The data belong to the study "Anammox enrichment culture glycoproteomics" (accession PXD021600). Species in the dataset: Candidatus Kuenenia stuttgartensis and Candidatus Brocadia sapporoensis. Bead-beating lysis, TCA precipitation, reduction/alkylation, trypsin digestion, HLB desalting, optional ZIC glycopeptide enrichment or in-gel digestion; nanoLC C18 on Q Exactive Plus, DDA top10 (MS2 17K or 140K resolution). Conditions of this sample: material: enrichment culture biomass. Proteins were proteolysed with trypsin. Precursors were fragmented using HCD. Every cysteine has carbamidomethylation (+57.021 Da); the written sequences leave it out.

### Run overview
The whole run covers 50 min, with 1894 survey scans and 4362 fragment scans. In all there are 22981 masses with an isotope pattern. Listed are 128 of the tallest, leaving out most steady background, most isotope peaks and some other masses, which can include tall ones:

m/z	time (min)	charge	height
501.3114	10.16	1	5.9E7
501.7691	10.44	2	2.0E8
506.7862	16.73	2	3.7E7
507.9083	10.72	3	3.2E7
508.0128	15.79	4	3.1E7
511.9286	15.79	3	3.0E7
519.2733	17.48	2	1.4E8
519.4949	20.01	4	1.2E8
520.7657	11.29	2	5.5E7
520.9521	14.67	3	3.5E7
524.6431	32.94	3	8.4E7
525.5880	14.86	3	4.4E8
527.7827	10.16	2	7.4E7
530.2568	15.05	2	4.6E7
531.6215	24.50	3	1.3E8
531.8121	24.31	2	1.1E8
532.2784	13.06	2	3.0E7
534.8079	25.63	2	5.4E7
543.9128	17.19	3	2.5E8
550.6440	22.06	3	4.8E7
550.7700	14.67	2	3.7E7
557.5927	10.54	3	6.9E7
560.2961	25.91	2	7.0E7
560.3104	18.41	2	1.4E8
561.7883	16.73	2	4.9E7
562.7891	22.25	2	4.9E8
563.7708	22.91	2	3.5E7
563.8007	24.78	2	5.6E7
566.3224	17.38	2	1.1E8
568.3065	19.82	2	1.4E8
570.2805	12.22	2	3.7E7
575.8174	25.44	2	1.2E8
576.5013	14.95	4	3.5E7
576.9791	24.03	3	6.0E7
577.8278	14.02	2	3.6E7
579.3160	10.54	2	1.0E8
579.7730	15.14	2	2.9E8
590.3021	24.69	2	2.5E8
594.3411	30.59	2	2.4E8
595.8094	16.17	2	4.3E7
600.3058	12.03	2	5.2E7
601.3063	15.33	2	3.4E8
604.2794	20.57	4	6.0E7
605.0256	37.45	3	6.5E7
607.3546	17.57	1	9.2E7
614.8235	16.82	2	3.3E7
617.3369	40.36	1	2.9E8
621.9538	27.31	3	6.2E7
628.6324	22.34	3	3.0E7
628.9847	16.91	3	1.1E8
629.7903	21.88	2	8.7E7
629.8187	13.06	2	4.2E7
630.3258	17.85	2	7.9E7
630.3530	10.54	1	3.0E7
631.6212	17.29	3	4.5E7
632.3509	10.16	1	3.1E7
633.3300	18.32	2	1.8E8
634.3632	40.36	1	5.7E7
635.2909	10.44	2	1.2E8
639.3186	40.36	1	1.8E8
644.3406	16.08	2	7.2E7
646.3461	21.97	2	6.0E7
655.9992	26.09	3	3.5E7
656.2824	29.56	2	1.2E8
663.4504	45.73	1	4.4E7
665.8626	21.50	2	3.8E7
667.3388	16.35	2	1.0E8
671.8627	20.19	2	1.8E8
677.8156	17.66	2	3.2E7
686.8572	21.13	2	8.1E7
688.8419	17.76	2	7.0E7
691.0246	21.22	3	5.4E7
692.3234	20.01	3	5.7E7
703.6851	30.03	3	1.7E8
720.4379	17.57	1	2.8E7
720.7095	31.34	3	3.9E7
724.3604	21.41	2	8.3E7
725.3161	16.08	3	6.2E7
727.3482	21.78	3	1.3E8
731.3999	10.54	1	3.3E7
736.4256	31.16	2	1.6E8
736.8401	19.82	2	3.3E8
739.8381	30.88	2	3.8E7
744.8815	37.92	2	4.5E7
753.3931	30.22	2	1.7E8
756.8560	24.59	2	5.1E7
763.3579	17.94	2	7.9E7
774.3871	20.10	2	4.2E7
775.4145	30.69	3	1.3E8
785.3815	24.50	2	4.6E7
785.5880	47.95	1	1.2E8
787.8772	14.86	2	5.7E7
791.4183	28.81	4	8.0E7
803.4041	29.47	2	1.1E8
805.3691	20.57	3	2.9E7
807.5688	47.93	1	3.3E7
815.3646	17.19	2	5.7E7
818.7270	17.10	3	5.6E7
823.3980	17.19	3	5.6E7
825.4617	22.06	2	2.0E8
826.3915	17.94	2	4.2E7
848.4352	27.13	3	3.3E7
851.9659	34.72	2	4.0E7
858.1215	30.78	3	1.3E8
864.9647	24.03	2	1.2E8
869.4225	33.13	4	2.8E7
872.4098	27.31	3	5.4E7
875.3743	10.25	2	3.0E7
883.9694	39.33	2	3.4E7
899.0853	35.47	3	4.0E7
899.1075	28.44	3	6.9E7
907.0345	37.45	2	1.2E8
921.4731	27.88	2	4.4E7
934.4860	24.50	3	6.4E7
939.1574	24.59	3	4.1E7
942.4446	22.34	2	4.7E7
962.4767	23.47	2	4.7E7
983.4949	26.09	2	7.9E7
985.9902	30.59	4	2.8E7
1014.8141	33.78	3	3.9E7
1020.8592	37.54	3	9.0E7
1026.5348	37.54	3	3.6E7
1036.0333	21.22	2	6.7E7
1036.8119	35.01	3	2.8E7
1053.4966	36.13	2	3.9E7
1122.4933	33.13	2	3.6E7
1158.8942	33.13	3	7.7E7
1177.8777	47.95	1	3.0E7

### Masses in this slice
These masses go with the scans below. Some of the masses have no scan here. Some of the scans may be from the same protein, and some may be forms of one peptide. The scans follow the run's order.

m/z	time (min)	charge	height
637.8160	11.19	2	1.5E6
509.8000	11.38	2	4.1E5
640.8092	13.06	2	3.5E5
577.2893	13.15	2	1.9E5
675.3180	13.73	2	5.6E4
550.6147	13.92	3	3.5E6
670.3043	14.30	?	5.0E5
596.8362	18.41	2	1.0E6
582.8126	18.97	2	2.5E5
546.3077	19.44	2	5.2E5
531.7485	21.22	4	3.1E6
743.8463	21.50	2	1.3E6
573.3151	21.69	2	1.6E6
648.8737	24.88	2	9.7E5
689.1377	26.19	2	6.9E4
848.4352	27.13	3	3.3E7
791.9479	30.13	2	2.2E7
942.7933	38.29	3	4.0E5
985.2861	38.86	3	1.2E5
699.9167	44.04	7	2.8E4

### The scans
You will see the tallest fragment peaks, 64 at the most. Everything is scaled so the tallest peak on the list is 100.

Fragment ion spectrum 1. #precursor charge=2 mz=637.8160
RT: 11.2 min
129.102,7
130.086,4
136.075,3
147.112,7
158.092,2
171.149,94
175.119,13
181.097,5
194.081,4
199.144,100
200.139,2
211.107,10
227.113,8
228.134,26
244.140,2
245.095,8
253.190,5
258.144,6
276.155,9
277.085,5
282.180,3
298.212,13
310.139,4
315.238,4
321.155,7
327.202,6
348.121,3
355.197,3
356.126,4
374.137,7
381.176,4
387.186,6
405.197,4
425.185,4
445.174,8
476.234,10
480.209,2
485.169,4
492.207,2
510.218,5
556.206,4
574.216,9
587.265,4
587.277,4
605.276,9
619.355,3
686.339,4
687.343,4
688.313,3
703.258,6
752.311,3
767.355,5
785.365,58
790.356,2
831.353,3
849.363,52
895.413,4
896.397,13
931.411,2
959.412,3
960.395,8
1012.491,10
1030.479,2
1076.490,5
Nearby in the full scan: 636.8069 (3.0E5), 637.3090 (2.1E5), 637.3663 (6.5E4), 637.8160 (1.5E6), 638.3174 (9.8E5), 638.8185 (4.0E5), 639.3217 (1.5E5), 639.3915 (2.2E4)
Sequence: VVVQPM[Oxidation]EAEEK
Confidence in the match: confident, 99%
Source protein: Co-chaperonin GroES (groES, Q1PY42, Kuenenia stuttgartiensis)
Peak identities: 129.102: y(1)-H2O | 130.086: y(1)-NH3 | 147.112: y(1) | 171.149: a(2) | 199.144: b(2) | 200.139: internal-VQ-CO | 228.134: internal-VQ | 245.095: internal-PM[Oxidation] | 258.144: y(2)-H2O | 276.155: y(2) | 277.085: internal-M[Oxidation]E | 298.212: b(3) | 327.202: internal-VVQ | 348.121: internal-M[Oxidation]EA | 356.126: internal-PM[Oxidation]E-H2O | 374.137: internal-PM[Oxidation]E | 387.186: y(3)-H2O | 405.197: y(3) | 425.185: y(7) 2+ | 445.174: internal-PM[Oxidation]EA | 476.234: y(4) | 480.209: y(8)-H2O 2+ | 574.216: internal-PM[Oxidation]EAE | 587.265: y(5)-H2O | 605.276: y(5) | 688.313: y(6)-CH4SO | 703.258: internal-PM[Oxidation]EAEE | 752.311: y(6) | 785.365: y(7)-CH4SO | 831.353: y(7)-H2O | 849.363: y(7) | 959.412: y(8)-H2O | 960.395: y(8)-NH3 | 1012.491: y(9)-CH4SO | 1076.490: y(9)

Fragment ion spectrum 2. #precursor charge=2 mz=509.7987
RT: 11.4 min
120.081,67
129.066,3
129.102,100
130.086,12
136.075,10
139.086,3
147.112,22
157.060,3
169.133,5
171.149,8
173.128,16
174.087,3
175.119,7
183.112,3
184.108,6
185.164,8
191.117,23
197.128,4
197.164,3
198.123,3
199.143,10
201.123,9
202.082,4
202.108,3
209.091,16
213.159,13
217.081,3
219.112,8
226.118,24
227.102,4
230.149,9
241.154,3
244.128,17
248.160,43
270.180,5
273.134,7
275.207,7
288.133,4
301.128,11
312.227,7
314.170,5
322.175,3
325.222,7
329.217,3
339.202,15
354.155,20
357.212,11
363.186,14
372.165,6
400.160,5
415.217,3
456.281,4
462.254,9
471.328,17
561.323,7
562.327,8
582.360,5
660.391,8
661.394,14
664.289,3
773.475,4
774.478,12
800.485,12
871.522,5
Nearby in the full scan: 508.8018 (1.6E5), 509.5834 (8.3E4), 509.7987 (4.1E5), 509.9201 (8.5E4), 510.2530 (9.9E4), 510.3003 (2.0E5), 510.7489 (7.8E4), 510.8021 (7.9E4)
Sequence: FASIEPVKK
Confidence in the match: confident, 99%
Source protein: Putative membrane protein (KsCSTR_05260, Q1Q050, Kuenenia stuttgartiensis)
Peak identities: 120.081: imm F | 129.102: y(1)-H2O | 130.086: y(1)-NH3 | 147.112: y(1) | 191.117: a(2) | 219.112: b(2) | 275.207: y(2) | 288.133: b(3)-H2O | 325.222: internal-PVK | 471.328: y(4) | 582.360: y(5)-H2O | 800.485: y(7) | 871.522: y(8)

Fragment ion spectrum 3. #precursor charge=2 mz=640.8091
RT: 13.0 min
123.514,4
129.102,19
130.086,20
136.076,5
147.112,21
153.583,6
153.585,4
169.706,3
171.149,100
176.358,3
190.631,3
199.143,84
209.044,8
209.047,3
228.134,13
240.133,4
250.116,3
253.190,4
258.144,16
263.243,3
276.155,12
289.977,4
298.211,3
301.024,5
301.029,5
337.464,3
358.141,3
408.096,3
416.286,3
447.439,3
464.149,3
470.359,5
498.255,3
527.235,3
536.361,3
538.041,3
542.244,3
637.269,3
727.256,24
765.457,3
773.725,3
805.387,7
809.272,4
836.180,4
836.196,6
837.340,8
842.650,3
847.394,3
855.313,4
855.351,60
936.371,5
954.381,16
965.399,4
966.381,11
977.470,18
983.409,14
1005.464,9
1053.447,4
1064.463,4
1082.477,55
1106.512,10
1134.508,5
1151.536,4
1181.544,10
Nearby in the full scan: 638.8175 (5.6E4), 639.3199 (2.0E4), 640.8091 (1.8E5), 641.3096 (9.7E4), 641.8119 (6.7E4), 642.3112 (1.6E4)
Against scan 1, the neutral mass is about 5.99 Da heavier. Shared peaks include scan 1's b(2), b(3), y(1) and y(2). Moved by the same mass: scan 1's y(7) to 855.351, y(9) to 1082.477.
Sequence: VVVQPMEAEEK + a sodium ion in place of a proton (+21.982 Da) (site open)
Confidence in the match: fairly confident, 90%
Source protein: Co-chaperonin GroES (groES, Q1PY42, Kuenenia stuttgartiensis)
Peak identities: 129.102: y(1)-H2O | 130.086: y(1)-NH3 | 147.112: y(1) | 171.149: a(2) | 199.143: b(2) | 228.134: internal-VQ | 258.144: y(2)-H2O | 276.155: y(2) | 298.211: b(3) | 805.387: b(7) | 837.340: y(7)-H2O | 855.351: y(7) | 965.399: y(8)-H2O | 966.381: y(8)-NH3 | 977.470: a(9) | 983.409: y(8) | 1005.464: b(9) | 1064.463: y(9)-H2O | 1082.477: y(9) | 1106.512: a(10) | 1134.508: b(10) | 1181.544: y(10)

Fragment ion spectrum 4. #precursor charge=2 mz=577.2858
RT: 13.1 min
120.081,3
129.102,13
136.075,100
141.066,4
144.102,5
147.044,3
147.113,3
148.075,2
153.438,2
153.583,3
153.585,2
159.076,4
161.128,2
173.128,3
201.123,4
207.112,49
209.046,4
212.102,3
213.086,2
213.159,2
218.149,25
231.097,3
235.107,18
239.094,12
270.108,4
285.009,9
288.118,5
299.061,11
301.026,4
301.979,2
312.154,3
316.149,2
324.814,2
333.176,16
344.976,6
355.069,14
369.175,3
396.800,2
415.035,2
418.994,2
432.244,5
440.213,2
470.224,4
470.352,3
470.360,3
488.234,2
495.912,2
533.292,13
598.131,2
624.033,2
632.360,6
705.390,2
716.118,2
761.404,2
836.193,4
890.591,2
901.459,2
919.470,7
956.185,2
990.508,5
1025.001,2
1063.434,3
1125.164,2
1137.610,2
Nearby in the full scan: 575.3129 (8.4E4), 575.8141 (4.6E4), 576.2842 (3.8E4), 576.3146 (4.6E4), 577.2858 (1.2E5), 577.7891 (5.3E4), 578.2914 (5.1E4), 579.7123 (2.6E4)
Sequence: unidentified

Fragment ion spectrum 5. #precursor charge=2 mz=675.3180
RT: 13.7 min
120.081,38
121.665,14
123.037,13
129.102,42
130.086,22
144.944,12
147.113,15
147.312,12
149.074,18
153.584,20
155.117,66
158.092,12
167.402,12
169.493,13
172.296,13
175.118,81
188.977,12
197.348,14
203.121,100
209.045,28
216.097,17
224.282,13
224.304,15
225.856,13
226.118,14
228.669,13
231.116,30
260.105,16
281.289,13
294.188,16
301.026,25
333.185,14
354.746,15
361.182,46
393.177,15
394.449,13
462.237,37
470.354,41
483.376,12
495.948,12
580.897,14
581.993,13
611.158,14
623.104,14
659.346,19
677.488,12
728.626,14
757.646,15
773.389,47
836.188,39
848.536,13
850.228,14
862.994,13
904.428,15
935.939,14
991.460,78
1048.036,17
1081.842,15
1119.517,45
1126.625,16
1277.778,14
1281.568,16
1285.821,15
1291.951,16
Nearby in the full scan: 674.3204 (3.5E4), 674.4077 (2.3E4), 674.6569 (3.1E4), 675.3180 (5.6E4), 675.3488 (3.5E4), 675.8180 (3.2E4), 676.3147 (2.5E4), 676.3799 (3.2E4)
Sequence: VMQSMNGQLADR
Confidence in the match: confident, 99%
Source protein: Curli production assembly/transport component CsgG (kustc0368, Q1PV59, Kuenenia stuttgartiensis)
Peak identities: 158.092: y(1)-NH3 | 175.118: y(1) | 203.121: a(2) | 231.116: b(2) | 361.182: y(3) | 659.346: y(6) | 773.389: y(7) | 904.428: y(8) | 991.460: y(9) | 1119.517: y(10)

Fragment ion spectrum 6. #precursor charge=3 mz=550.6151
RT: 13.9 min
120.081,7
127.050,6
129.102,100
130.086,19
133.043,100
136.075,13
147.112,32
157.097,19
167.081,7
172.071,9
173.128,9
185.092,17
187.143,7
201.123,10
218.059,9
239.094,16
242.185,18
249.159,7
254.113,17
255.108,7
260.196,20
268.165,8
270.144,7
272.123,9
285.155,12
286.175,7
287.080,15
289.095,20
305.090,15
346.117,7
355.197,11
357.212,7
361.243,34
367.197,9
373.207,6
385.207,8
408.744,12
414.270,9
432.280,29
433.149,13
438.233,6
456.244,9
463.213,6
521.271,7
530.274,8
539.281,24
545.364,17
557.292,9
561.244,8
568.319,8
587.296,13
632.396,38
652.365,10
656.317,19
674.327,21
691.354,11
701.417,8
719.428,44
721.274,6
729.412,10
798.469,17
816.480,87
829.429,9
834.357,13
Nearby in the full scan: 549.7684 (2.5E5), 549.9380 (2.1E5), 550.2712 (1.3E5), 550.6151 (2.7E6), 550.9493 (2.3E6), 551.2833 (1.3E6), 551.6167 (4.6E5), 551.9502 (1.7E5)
Sequence: LKGACGSCPSSLATLK
Confidence in the match: confident, 99%
Source protein: NIF system FeS cluster assembly NifU C-terminal domain-containing protein (KsCSTR_27240, Q1Q0K4, Kuenenia stuttgartiensis)
Peak identities: 129.102: y(1)-H2O | 130.086: y(1)-NH3 | 133.043: imm C(cam) | 147.112: y(1) | 157.097: internal-PS-CO | 167.081: internal-PS-H2O | 173.128: internal-SL-CO | 185.092: internal-PS | 201.123: internal-SL | 218.059: internal-CG | 242.185: b(2) | 254.113: internal-PSS-H2O | 260.196: y(2) | 268.165: internal-LAT-H2O | 272.123: internal-PSS | 286.175: internal-LAT | 287.080: internal-CGS-H2O | 289.095: internal-GAC | 305.090: internal-CGS | 346.117: internal-GACG | 361.243: y(3) | 373.207: internal-SLAT | 385.207: internal-PSSL | 408.744: y(8) 2+ | 414.270: y(4)-H2O | 432.280: y(4) | 456.244: internal-PSSLA | 530.274: b(5) | 545.364: y(5) | 557.292: internal-PSSLAT | 587.296: b(6) | 632.396: y(6) | 656.317: b(7)-H2O | 674.327: b(7) | 701.417: y(7)-H2O | 719.428: y(7) | 798.469: y(8)-H2O | 816.480: y(8) | 834.357: b(8)

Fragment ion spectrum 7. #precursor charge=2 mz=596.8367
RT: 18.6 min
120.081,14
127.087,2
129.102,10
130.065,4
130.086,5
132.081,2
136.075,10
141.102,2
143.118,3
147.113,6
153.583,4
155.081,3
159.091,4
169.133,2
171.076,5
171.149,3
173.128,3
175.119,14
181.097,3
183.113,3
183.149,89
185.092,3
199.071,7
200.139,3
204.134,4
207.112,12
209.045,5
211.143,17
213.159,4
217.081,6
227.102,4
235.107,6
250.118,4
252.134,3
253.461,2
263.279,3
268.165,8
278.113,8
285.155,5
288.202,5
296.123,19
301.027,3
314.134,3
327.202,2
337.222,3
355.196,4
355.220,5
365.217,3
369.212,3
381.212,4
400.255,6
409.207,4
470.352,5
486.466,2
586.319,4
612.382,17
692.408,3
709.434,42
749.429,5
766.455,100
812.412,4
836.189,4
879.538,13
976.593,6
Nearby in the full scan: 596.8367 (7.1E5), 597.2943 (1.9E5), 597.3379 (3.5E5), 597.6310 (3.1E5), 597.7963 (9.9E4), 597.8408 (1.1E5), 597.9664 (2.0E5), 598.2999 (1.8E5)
Sequence: ESPIGPPINIR
Confidence in the match: confident, 99%
Source protein: Methyltransferase domain-containing protein (KsCSTR_36750, Q1Q6F1, Kuenenia stuttgartiensis)
Peak identities: 127.087: internal-GP-CO | 155.081: internal-GP | 175.119: y(1) | 183.149: internal-PI-CO | 185.092: internal-SP | 199.071: b(2)-H2O | 211.143: internal-PI | 217.081: b(2) | 252.134: internal-GPP | 268.165: internal-PIG | 288.202: y(2) | 296.123: b(3)-H2O | 314.134: b(3) | 355.196: internal-SPIG | 355.220: y(6) 2+ | 365.217: internal-PIGP | 409.207: b(4)-H2O | 612.382: y(5) | 692.408: y(6)-NH3 | 709.434: y(6) | 749.429: y(7)-NH3 | 766.455: y(7) | 879.538: y(8) | 976.593: y(9)

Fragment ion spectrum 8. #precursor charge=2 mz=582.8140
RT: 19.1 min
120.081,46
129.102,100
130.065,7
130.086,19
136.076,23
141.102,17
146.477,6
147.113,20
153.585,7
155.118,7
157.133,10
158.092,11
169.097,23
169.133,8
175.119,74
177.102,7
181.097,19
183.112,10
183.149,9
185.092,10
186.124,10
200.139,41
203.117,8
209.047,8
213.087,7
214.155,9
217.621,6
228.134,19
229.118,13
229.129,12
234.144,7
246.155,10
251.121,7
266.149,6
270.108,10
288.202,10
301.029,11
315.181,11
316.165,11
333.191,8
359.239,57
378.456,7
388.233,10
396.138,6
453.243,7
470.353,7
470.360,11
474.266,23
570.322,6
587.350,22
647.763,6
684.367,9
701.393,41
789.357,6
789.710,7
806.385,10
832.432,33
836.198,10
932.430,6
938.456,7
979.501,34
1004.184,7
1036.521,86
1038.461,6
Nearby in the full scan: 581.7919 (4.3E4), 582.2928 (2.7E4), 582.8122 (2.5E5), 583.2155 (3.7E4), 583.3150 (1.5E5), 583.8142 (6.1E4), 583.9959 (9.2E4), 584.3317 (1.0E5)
Sequence: KGFMNLDIAR
Confidence in the match: confident, 99%
Source protein: Putative membrane protein (KsCSTR_05260, Q1Q050, Kuenenia stuttgartiensis)
Peak identities: 120.081: imm F | 158.092: y(1)-NH3 | 169.097: b(2)-NH3 | 175.119: y(1) | 186.124: b(2) | 200.139: internal-NL-CO | 228.134: internal-NL | 229.118: internal-LD | 229.129: y(2)-NH3 | 246.155: y(2) | 315.181: b(3)-H2O | 316.165: b(3)-NH3 | 333.191: b(3) | 359.239: y(3) | 474.266: y(4) | 570.322: y(5)-NH3 | 587.350: y(5) | 684.367: y(6)-NH3 | 701.393: y(6) | 789.357: b(7)-NH3 | 806.385: b(7) | 832.432: y(7) | 979.501: y(8) | 1036.521: y(9)

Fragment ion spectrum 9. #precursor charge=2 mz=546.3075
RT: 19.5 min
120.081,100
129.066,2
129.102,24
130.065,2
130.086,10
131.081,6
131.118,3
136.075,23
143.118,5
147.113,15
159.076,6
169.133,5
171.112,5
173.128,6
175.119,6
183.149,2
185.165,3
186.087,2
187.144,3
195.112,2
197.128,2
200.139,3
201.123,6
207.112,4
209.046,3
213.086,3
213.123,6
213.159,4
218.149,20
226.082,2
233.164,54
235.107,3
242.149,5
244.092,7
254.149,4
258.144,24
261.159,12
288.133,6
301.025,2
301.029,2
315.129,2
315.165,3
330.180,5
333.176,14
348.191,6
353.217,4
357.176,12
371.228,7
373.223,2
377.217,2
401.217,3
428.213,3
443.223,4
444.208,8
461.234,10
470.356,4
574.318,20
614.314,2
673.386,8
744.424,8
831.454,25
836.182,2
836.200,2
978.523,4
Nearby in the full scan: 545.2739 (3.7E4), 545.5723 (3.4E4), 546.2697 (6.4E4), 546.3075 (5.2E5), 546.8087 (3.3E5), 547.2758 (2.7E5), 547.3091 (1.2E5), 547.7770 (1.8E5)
Sequence: LFSAVLQDAK
Confidence in the match: confident, 99%
Source protein: Phosphoglycerate kinase (Pgk, Q1PZ80, Kuenenia stuttgartiensis)
Peak identities: 120.081: imm F | 129.102: y(1)-H2O | 130.086: y(1)-NH3 | 131.081: internal-SA-CO | 143.118: internal-AV-CO | 147.113: y(1) | 159.076: internal-SA | 171.112: internal-AV | 185.165: internal-VL-CO | 200.139: y(2)-H2O | 201.123: y(2)-NH3 | 207.112: internal-FS-CO | 213.159: internal-VL | 218.149: y(2) | 233.164: a(2) | 235.107: internal-FS | 242.149: internal-LQ | 244.092: internal-QD | 258.144: internal-SAV | 261.159: b(2) | 315.129: internal-QDA | 315.165: y(3)-H2O | 330.180: b(3)-H2O | 333.176: y(3) | 348.191: b(3) | 357.176: internal-LQD | 371.228: internal-SAVL | 401.217: b(4)-H2O | 428.213: internal-LQDA | 443.223: y(4)-H2O | 444.208: y(4)-NH3 | 461.234: y(4) | 574.318: y(5) | 673.386: y(6) | 744.424: y(7) | 831.454: y(8) | 978.523: y(9)

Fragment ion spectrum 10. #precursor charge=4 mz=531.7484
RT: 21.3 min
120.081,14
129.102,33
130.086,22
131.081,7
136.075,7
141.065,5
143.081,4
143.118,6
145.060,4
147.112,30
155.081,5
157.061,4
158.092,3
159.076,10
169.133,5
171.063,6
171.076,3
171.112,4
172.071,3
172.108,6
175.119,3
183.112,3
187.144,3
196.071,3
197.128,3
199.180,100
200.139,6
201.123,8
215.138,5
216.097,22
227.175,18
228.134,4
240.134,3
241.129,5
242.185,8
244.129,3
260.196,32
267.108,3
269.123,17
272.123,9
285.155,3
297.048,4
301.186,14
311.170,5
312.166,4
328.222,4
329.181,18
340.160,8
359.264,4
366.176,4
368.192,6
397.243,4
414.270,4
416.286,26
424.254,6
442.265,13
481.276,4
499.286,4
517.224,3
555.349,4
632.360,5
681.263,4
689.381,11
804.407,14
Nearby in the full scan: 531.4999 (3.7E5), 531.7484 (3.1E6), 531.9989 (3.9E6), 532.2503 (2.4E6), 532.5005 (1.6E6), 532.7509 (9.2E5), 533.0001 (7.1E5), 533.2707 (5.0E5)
Sequence: no peptide assigned

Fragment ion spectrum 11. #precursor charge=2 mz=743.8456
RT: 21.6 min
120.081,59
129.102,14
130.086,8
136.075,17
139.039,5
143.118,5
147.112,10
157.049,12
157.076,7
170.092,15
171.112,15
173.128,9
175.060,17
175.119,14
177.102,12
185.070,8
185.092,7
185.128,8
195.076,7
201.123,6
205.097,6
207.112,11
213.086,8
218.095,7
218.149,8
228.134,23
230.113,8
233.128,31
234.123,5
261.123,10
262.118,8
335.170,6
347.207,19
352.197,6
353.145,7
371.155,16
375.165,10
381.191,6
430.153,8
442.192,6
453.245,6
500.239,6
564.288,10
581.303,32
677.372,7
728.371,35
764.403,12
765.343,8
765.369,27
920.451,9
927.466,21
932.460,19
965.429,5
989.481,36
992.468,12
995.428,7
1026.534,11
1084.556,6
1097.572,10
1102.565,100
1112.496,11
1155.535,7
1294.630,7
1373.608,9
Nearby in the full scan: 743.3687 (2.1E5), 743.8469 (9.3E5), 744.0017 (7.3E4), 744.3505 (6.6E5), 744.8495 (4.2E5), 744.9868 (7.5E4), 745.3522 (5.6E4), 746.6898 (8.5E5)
Sequence: FSPYNLDEATMAK
Confidence in the match: fairly confident, 90%
Source protein: Universal stress protein (KsCSTR_06950, Q1PZP3, Kuenenia stuttgartiensis)
Peak identities: 120.081: imm F | 129.102: y(1)-H2O | 130.086: y(1)-NH3 | 136.075: imm Y | 147.112: y(1) | 201.123: y(2)-NH3 | 207.112: a(2) | 218.149: y(2) | 765.343: y(7) | 992.468: y(9) | 1155.535: y(10)

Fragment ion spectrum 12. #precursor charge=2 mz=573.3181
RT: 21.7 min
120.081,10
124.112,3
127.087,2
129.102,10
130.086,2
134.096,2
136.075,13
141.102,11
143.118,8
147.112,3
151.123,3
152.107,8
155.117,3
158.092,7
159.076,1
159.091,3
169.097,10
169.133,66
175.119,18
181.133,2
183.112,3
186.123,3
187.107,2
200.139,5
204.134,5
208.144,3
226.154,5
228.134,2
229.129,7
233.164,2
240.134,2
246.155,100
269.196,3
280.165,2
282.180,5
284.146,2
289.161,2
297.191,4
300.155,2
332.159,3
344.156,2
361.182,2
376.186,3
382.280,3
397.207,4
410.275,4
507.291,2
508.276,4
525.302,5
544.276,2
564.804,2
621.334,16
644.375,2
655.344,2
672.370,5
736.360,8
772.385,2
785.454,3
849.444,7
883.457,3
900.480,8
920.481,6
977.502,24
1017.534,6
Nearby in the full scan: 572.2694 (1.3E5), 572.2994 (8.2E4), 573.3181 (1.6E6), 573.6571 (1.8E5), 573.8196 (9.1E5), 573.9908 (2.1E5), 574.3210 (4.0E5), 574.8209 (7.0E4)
Sequence: KQTKDALDAR
Confidence in the match: tentative, 55%
Alternatives: KQTKDALADR, doubtful, 10%
The order of two neighbouring residues is in doubt.
Peak identities under the best match: 158.092: y(1)-NH3 | 175.119: y(1) | 229.129: y(2)-NH3 | 240.134: b(2)-NH3 | 246.155: y(2) | 300.155: internal-DAL | 344.156: y(3)-NH3 | 361.182: y(3) | 564.804: precursor-NH3 2+ | 644.375: a(6) | 655.344: b(6)-NH3 | 672.370: b(6) | 785.454: b(7) | 883.457: b(8)-NH3 | 900.480: b(8) | 1017.534: y(9)

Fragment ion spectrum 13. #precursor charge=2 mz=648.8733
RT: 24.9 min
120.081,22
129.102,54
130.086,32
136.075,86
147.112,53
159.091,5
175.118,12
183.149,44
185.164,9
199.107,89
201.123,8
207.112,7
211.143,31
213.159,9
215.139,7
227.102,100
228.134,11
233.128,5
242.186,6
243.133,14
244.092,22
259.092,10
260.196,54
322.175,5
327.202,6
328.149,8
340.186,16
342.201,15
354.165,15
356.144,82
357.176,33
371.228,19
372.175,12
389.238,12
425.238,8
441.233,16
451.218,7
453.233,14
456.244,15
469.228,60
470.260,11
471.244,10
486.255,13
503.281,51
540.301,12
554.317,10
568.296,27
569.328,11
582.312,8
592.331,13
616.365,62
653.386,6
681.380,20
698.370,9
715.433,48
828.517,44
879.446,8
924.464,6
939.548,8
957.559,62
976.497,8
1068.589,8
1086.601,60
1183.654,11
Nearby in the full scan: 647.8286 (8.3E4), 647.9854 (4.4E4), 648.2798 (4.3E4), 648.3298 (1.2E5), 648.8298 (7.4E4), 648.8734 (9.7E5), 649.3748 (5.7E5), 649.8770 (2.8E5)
Sequence: LPEELVINELK
Confidence in the match: confident, 99%
Source protein: Methyltransferase domain-containing protein (KsCSTR_36750, Q1Q6F1, Kuenenia stuttgartiensis)
Peak identities: 129.102: y(1)-H2O | 130.086: y(1)-NH3 | 147.112: y(1) | 183.149: a(2) | 185.164: internal-LV-CO | 199.107: internal-PE-CO | 211.143: b(2) | 213.159: internal-LV | 215.139: internal-EL-CO | 227.102: internal-PE | 228.134: internal-IN | 242.186: y(2)-H2O | 243.133: internal-EL | 244.092: internal-NE | 259.092: internal-EE | 260.196: y(2) | 322.175: b(3)-H2O | 327.202: internal-VIN | 340.186: b(3) | 342.201: internal-ELV | 354.165: internal-EEL-H2O | 356.144: internal-PEE | 357.176: internal-INE | 371.228: y(3)-H2O | 372.175: internal-EEL | 389.238: y(3) | 441.233: a(4) | 451.218: b(4)-H2O | 456.244: internal-VINE | 469.228: b(4) | 470.260: internal-INEL | 471.244: internal-EELV | 486.255: y(4)-NH3 | 503.281: y(4) | 554.317: a(5) | 568.296: internal-PEELV | 582.312: b(5) | 592.331: y(10) 2+ | 616.365: y(5) | 653.386: a(6) | 681.380: b(6) | 715.433: y(6) | 828.517: y(7) | 939.548: y(8)-H2O | 957.559: y(8) | 1068.589: y(9)-H2O | 1086.601: y(9) | 1183.654: y(10)

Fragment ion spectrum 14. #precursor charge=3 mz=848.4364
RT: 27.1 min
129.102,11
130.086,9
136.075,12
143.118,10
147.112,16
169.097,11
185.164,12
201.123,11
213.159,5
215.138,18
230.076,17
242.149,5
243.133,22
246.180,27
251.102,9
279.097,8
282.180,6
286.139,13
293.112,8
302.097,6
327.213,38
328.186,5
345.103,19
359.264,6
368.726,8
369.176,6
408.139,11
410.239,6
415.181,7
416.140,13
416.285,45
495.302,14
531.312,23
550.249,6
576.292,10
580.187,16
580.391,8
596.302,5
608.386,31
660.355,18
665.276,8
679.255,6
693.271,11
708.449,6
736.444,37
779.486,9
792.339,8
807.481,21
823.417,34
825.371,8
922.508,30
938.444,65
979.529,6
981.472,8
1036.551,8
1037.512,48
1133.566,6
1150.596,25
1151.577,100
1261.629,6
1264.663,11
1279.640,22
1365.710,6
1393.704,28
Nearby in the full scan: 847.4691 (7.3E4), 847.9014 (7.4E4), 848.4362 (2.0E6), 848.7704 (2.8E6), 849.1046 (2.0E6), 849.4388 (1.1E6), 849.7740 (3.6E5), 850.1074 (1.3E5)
Sequence: GIRPALQADGGDIELVDYEDGIVK
Confidence in the match: confident, 99%
Source protein: NIF system FeS cluster assembly NifU C-terminal domain-containing protein (KsCSTR_27240, Q1Q0K4, Kuenenia stuttgartiensis)
Peak identities: 129.102: y(1)-H2O | 130.086: y(1)-NH3 | 136.075: imm Y | 143.118: a(2) | 147.112: y(1) | 169.097: internal-PA | 185.164: internal-LV-CO | 213.159: internal-LV | 215.138: internal-IE-CO | 230.076: internal-DGG | 242.149: internal-LQ | 243.133: internal-IE | 246.180: y(2) | 251.102: internal-DY-CO | 279.097: internal-DY | 282.180: internal-PAL | 286.139: internal-GDI | 293.112: internal-YE | 302.097: internal-EDG | 327.213: b(3) | 328.186: internal-LVD | 345.103: internal-DGGD | 359.264: y(3) | 368.726: b(7) 2+ | 408.139: internal-DYE | 410.239: internal-PALQ | 415.181: internal-GDIE | 416.285: y(4) | 495.302: b(5) | 531.312: y(5) | 576.292: b(12) 2+ | 580.391: a(6) | 596.302: internal-PALQAD | 608.386: b(6) | 660.355: y(6) | 708.449: a(7) | 736.444: b(7) | 779.486: a(8) | 807.481: b(8) | 823.417: y(7) | 922.508: b(9) | 938.444: y(8) | 979.529: b(10) | 1036.551: b(11) | 1037.512: y(9) | 1133.566: b(12)-H2O | 1150.596: y(10) | 1151.577: b(12) | 1261.629: y(11)-H2O | 1264.663: b(13) | 1279.640: y(11) | 1365.710: a(14) | 1393.704: b(14)

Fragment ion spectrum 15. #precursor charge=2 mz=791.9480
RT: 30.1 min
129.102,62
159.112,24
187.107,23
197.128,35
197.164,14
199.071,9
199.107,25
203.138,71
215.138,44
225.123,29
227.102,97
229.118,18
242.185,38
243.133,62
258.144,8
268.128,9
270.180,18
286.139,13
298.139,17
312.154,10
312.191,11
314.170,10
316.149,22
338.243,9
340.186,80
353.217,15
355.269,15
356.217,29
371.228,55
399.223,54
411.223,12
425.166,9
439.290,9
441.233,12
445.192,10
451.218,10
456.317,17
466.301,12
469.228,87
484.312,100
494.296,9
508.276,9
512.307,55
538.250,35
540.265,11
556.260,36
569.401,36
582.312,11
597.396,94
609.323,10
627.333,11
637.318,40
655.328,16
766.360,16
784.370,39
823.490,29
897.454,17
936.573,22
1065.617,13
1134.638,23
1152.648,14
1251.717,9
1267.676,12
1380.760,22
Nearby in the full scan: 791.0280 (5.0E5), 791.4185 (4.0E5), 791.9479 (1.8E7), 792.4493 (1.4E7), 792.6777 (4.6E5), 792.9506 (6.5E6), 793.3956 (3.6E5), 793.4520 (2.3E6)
Sequence: LKEIIPEIESVELA
Confidence in the match: confident, 99%
Source protein: NIF system FeS cluster assembly NifU C-terminal domain-containing protein (KsCSTR_27240, Q1Q0K4, Kuenenia stuttgartiensis)
Peak identities: 203.138: y(2) | 242.185: b(2) | 298.139: internal-ESV-H2O | 314.170: y(3)-H2O | 316.149: internal-ESV | 340.186: internal-IPE | 353.217: b(3)-H2O | 356.217: internal-EII | 371.228: b(3) | 445.192: internal-ESVE | 456.317: a(4) | 466.301: b(4)-H2O | 469.228: internal-PEIE | 484.312: b(4) | 556.260: internal-PEIES | 569.401: a(5) | 597.396: b(5) | 655.328: internal-PEIESV | 823.490: b(7) | 936.573: b(8) | 1065.617: b(9) | 1134.638: b(10)-H2O | 1152.648: b(10) | 1251.717: b(11) | 1380.760: b(12)

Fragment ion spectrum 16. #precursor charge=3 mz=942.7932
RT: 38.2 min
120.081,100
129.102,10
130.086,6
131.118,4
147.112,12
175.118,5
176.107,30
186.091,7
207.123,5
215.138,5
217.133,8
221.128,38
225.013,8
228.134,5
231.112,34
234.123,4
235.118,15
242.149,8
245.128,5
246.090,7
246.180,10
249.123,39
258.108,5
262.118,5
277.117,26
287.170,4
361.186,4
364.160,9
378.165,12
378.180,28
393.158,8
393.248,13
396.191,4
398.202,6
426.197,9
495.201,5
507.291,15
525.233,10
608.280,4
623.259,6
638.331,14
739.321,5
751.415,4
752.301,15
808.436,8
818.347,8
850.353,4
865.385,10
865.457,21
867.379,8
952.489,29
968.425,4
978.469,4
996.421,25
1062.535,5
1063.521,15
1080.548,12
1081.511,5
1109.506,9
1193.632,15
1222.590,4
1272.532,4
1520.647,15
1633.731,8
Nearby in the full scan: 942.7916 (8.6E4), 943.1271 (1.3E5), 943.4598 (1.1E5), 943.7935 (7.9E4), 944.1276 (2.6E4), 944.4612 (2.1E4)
Sequence: FTFEPFPHEMQEIIQSGGLMNFVK
Confidence in the match: confident, 99%
Source protein: 3-isopropylmalate dehydratase small subunit (leuD, Q1Q105, Kuenenia stuttgartiensis)
Peak identities: 120.081: imm F | 129.102: y(1)-H2O | 130.086: y(1)-NH3 | 147.112: y(1) | 207.123: internal-PH-CO | 217.133: internal-PF-CO | 221.128: a(2) | 228.134: internal-GGL | 231.112: b(2)-H2O | 234.123: internal-NF-CO | 235.118: internal-PH | 242.149: internal-IQ | 245.128: internal-PF | 246.090: internal-MN | 246.180: y(2) | 249.123: b(2) | 258.108: internal-QE | 262.118: internal-NF | 277.117: internal-FE | 361.186: internal-NFV | 364.160: internal-PHE | 378.165: internal-TFE | 378.180: b(3)-H2O | 393.158: internal-MNF | 393.248: y(3) | 396.191: b(3) | 495.201: internal-PHEM | 507.291: y(4) | 525.233: b(4) | 608.280: internal-PFPHE | 623.259: internal-PHEMQ | 638.331: y(5) | 739.321: internal-PFPHEM | 751.415: y(6) | 752.301: internal-PHEMQE | 808.436: y(7) | 865.457: y(8) | 952.489: y(9) | 1062.535: y(10)-H2O | 1063.521: y(10)-NH3 | 1080.548: y(10) | 1193.632: y(11) | 1520.647: b(12) | 1633.731: b(13)

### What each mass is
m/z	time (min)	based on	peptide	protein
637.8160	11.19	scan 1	VVVQPM[Oxidation]EAEEK	groES
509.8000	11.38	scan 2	FASIEPVKK	Putative membrane protein (Q1Q050)
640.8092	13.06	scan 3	VVVQPMEAEEK + a sodium ion in place of a proton (+21.982 Da) (site open)	groES
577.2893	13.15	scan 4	unknown	-
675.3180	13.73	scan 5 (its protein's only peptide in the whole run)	VMQSMNGQLADR	Curli production assembly/transport component CsgG (Q1PV59) (rests on one peptide)
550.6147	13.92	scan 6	LKGACGSCPSSLATLK	NIF system FeS cluster assembly NifU C-terminal domain-containing protein (Q1Q0K4)
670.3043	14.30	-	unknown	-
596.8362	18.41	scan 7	ESPIGPPINIR	Methyltransferase domain-containing protein (Q1Q6F1)
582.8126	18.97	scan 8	KGFMNLDIAR	Putative membrane protein (Q1Q050)
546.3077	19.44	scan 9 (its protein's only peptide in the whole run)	LFSAVLQDAK	Pgk (rests on one peptide)
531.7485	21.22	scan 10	unknown	-
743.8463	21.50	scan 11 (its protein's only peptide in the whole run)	FSPYNLDEATMAK	Universal stress protein (Q1PZP3) (rests on one peptide)
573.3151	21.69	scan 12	KQTKDALDAR (uncertain)	-
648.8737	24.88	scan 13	LPEELVINELK	Methyltransferase domain-containing protein (Q1Q6F1)
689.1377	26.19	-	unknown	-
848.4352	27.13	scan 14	GIRPALQADGGDIELVDYEDGIVK	NIF system FeS cluster assembly NifU C-terminal domain-containing protein (Q1Q0K4)
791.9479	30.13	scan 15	LKEIIPEIESVELA	NIF system FeS cluster assembly NifU C-terminal domain-containing protein (Q1Q0K4)
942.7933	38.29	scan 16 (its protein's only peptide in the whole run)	FTFEPFPHEMQEIIQSGGLMNFVK	leuD (rests on one peptide)
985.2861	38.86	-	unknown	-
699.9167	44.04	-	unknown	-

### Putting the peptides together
- Scans 2 and 8: 2 peptides of Putative membrane protein (KsCSTR_05260, Q1Q050, Kuenenia stuttgartiensis). These scans cover residues 574-592 of its 652 residues.
- Scans 6, 14 and 15: 3 peptides of NIF system FeS cluster assembly NifU C-terminal domain-containing protein (KsCSTR_27240, Q1Q0K4, Kuenenia stuttgartiensis). These scans cover residues 11-34, 37-52 and 59-72 of its 72 residues.
- Scans 7 and 13: 2 peptides of Methyltransferase domain-containing protein (KsCSTR_36750, Q1Q6F1, Kuenenia stuttgartiensis). These scans cover residues 179-200 of its 227 residues.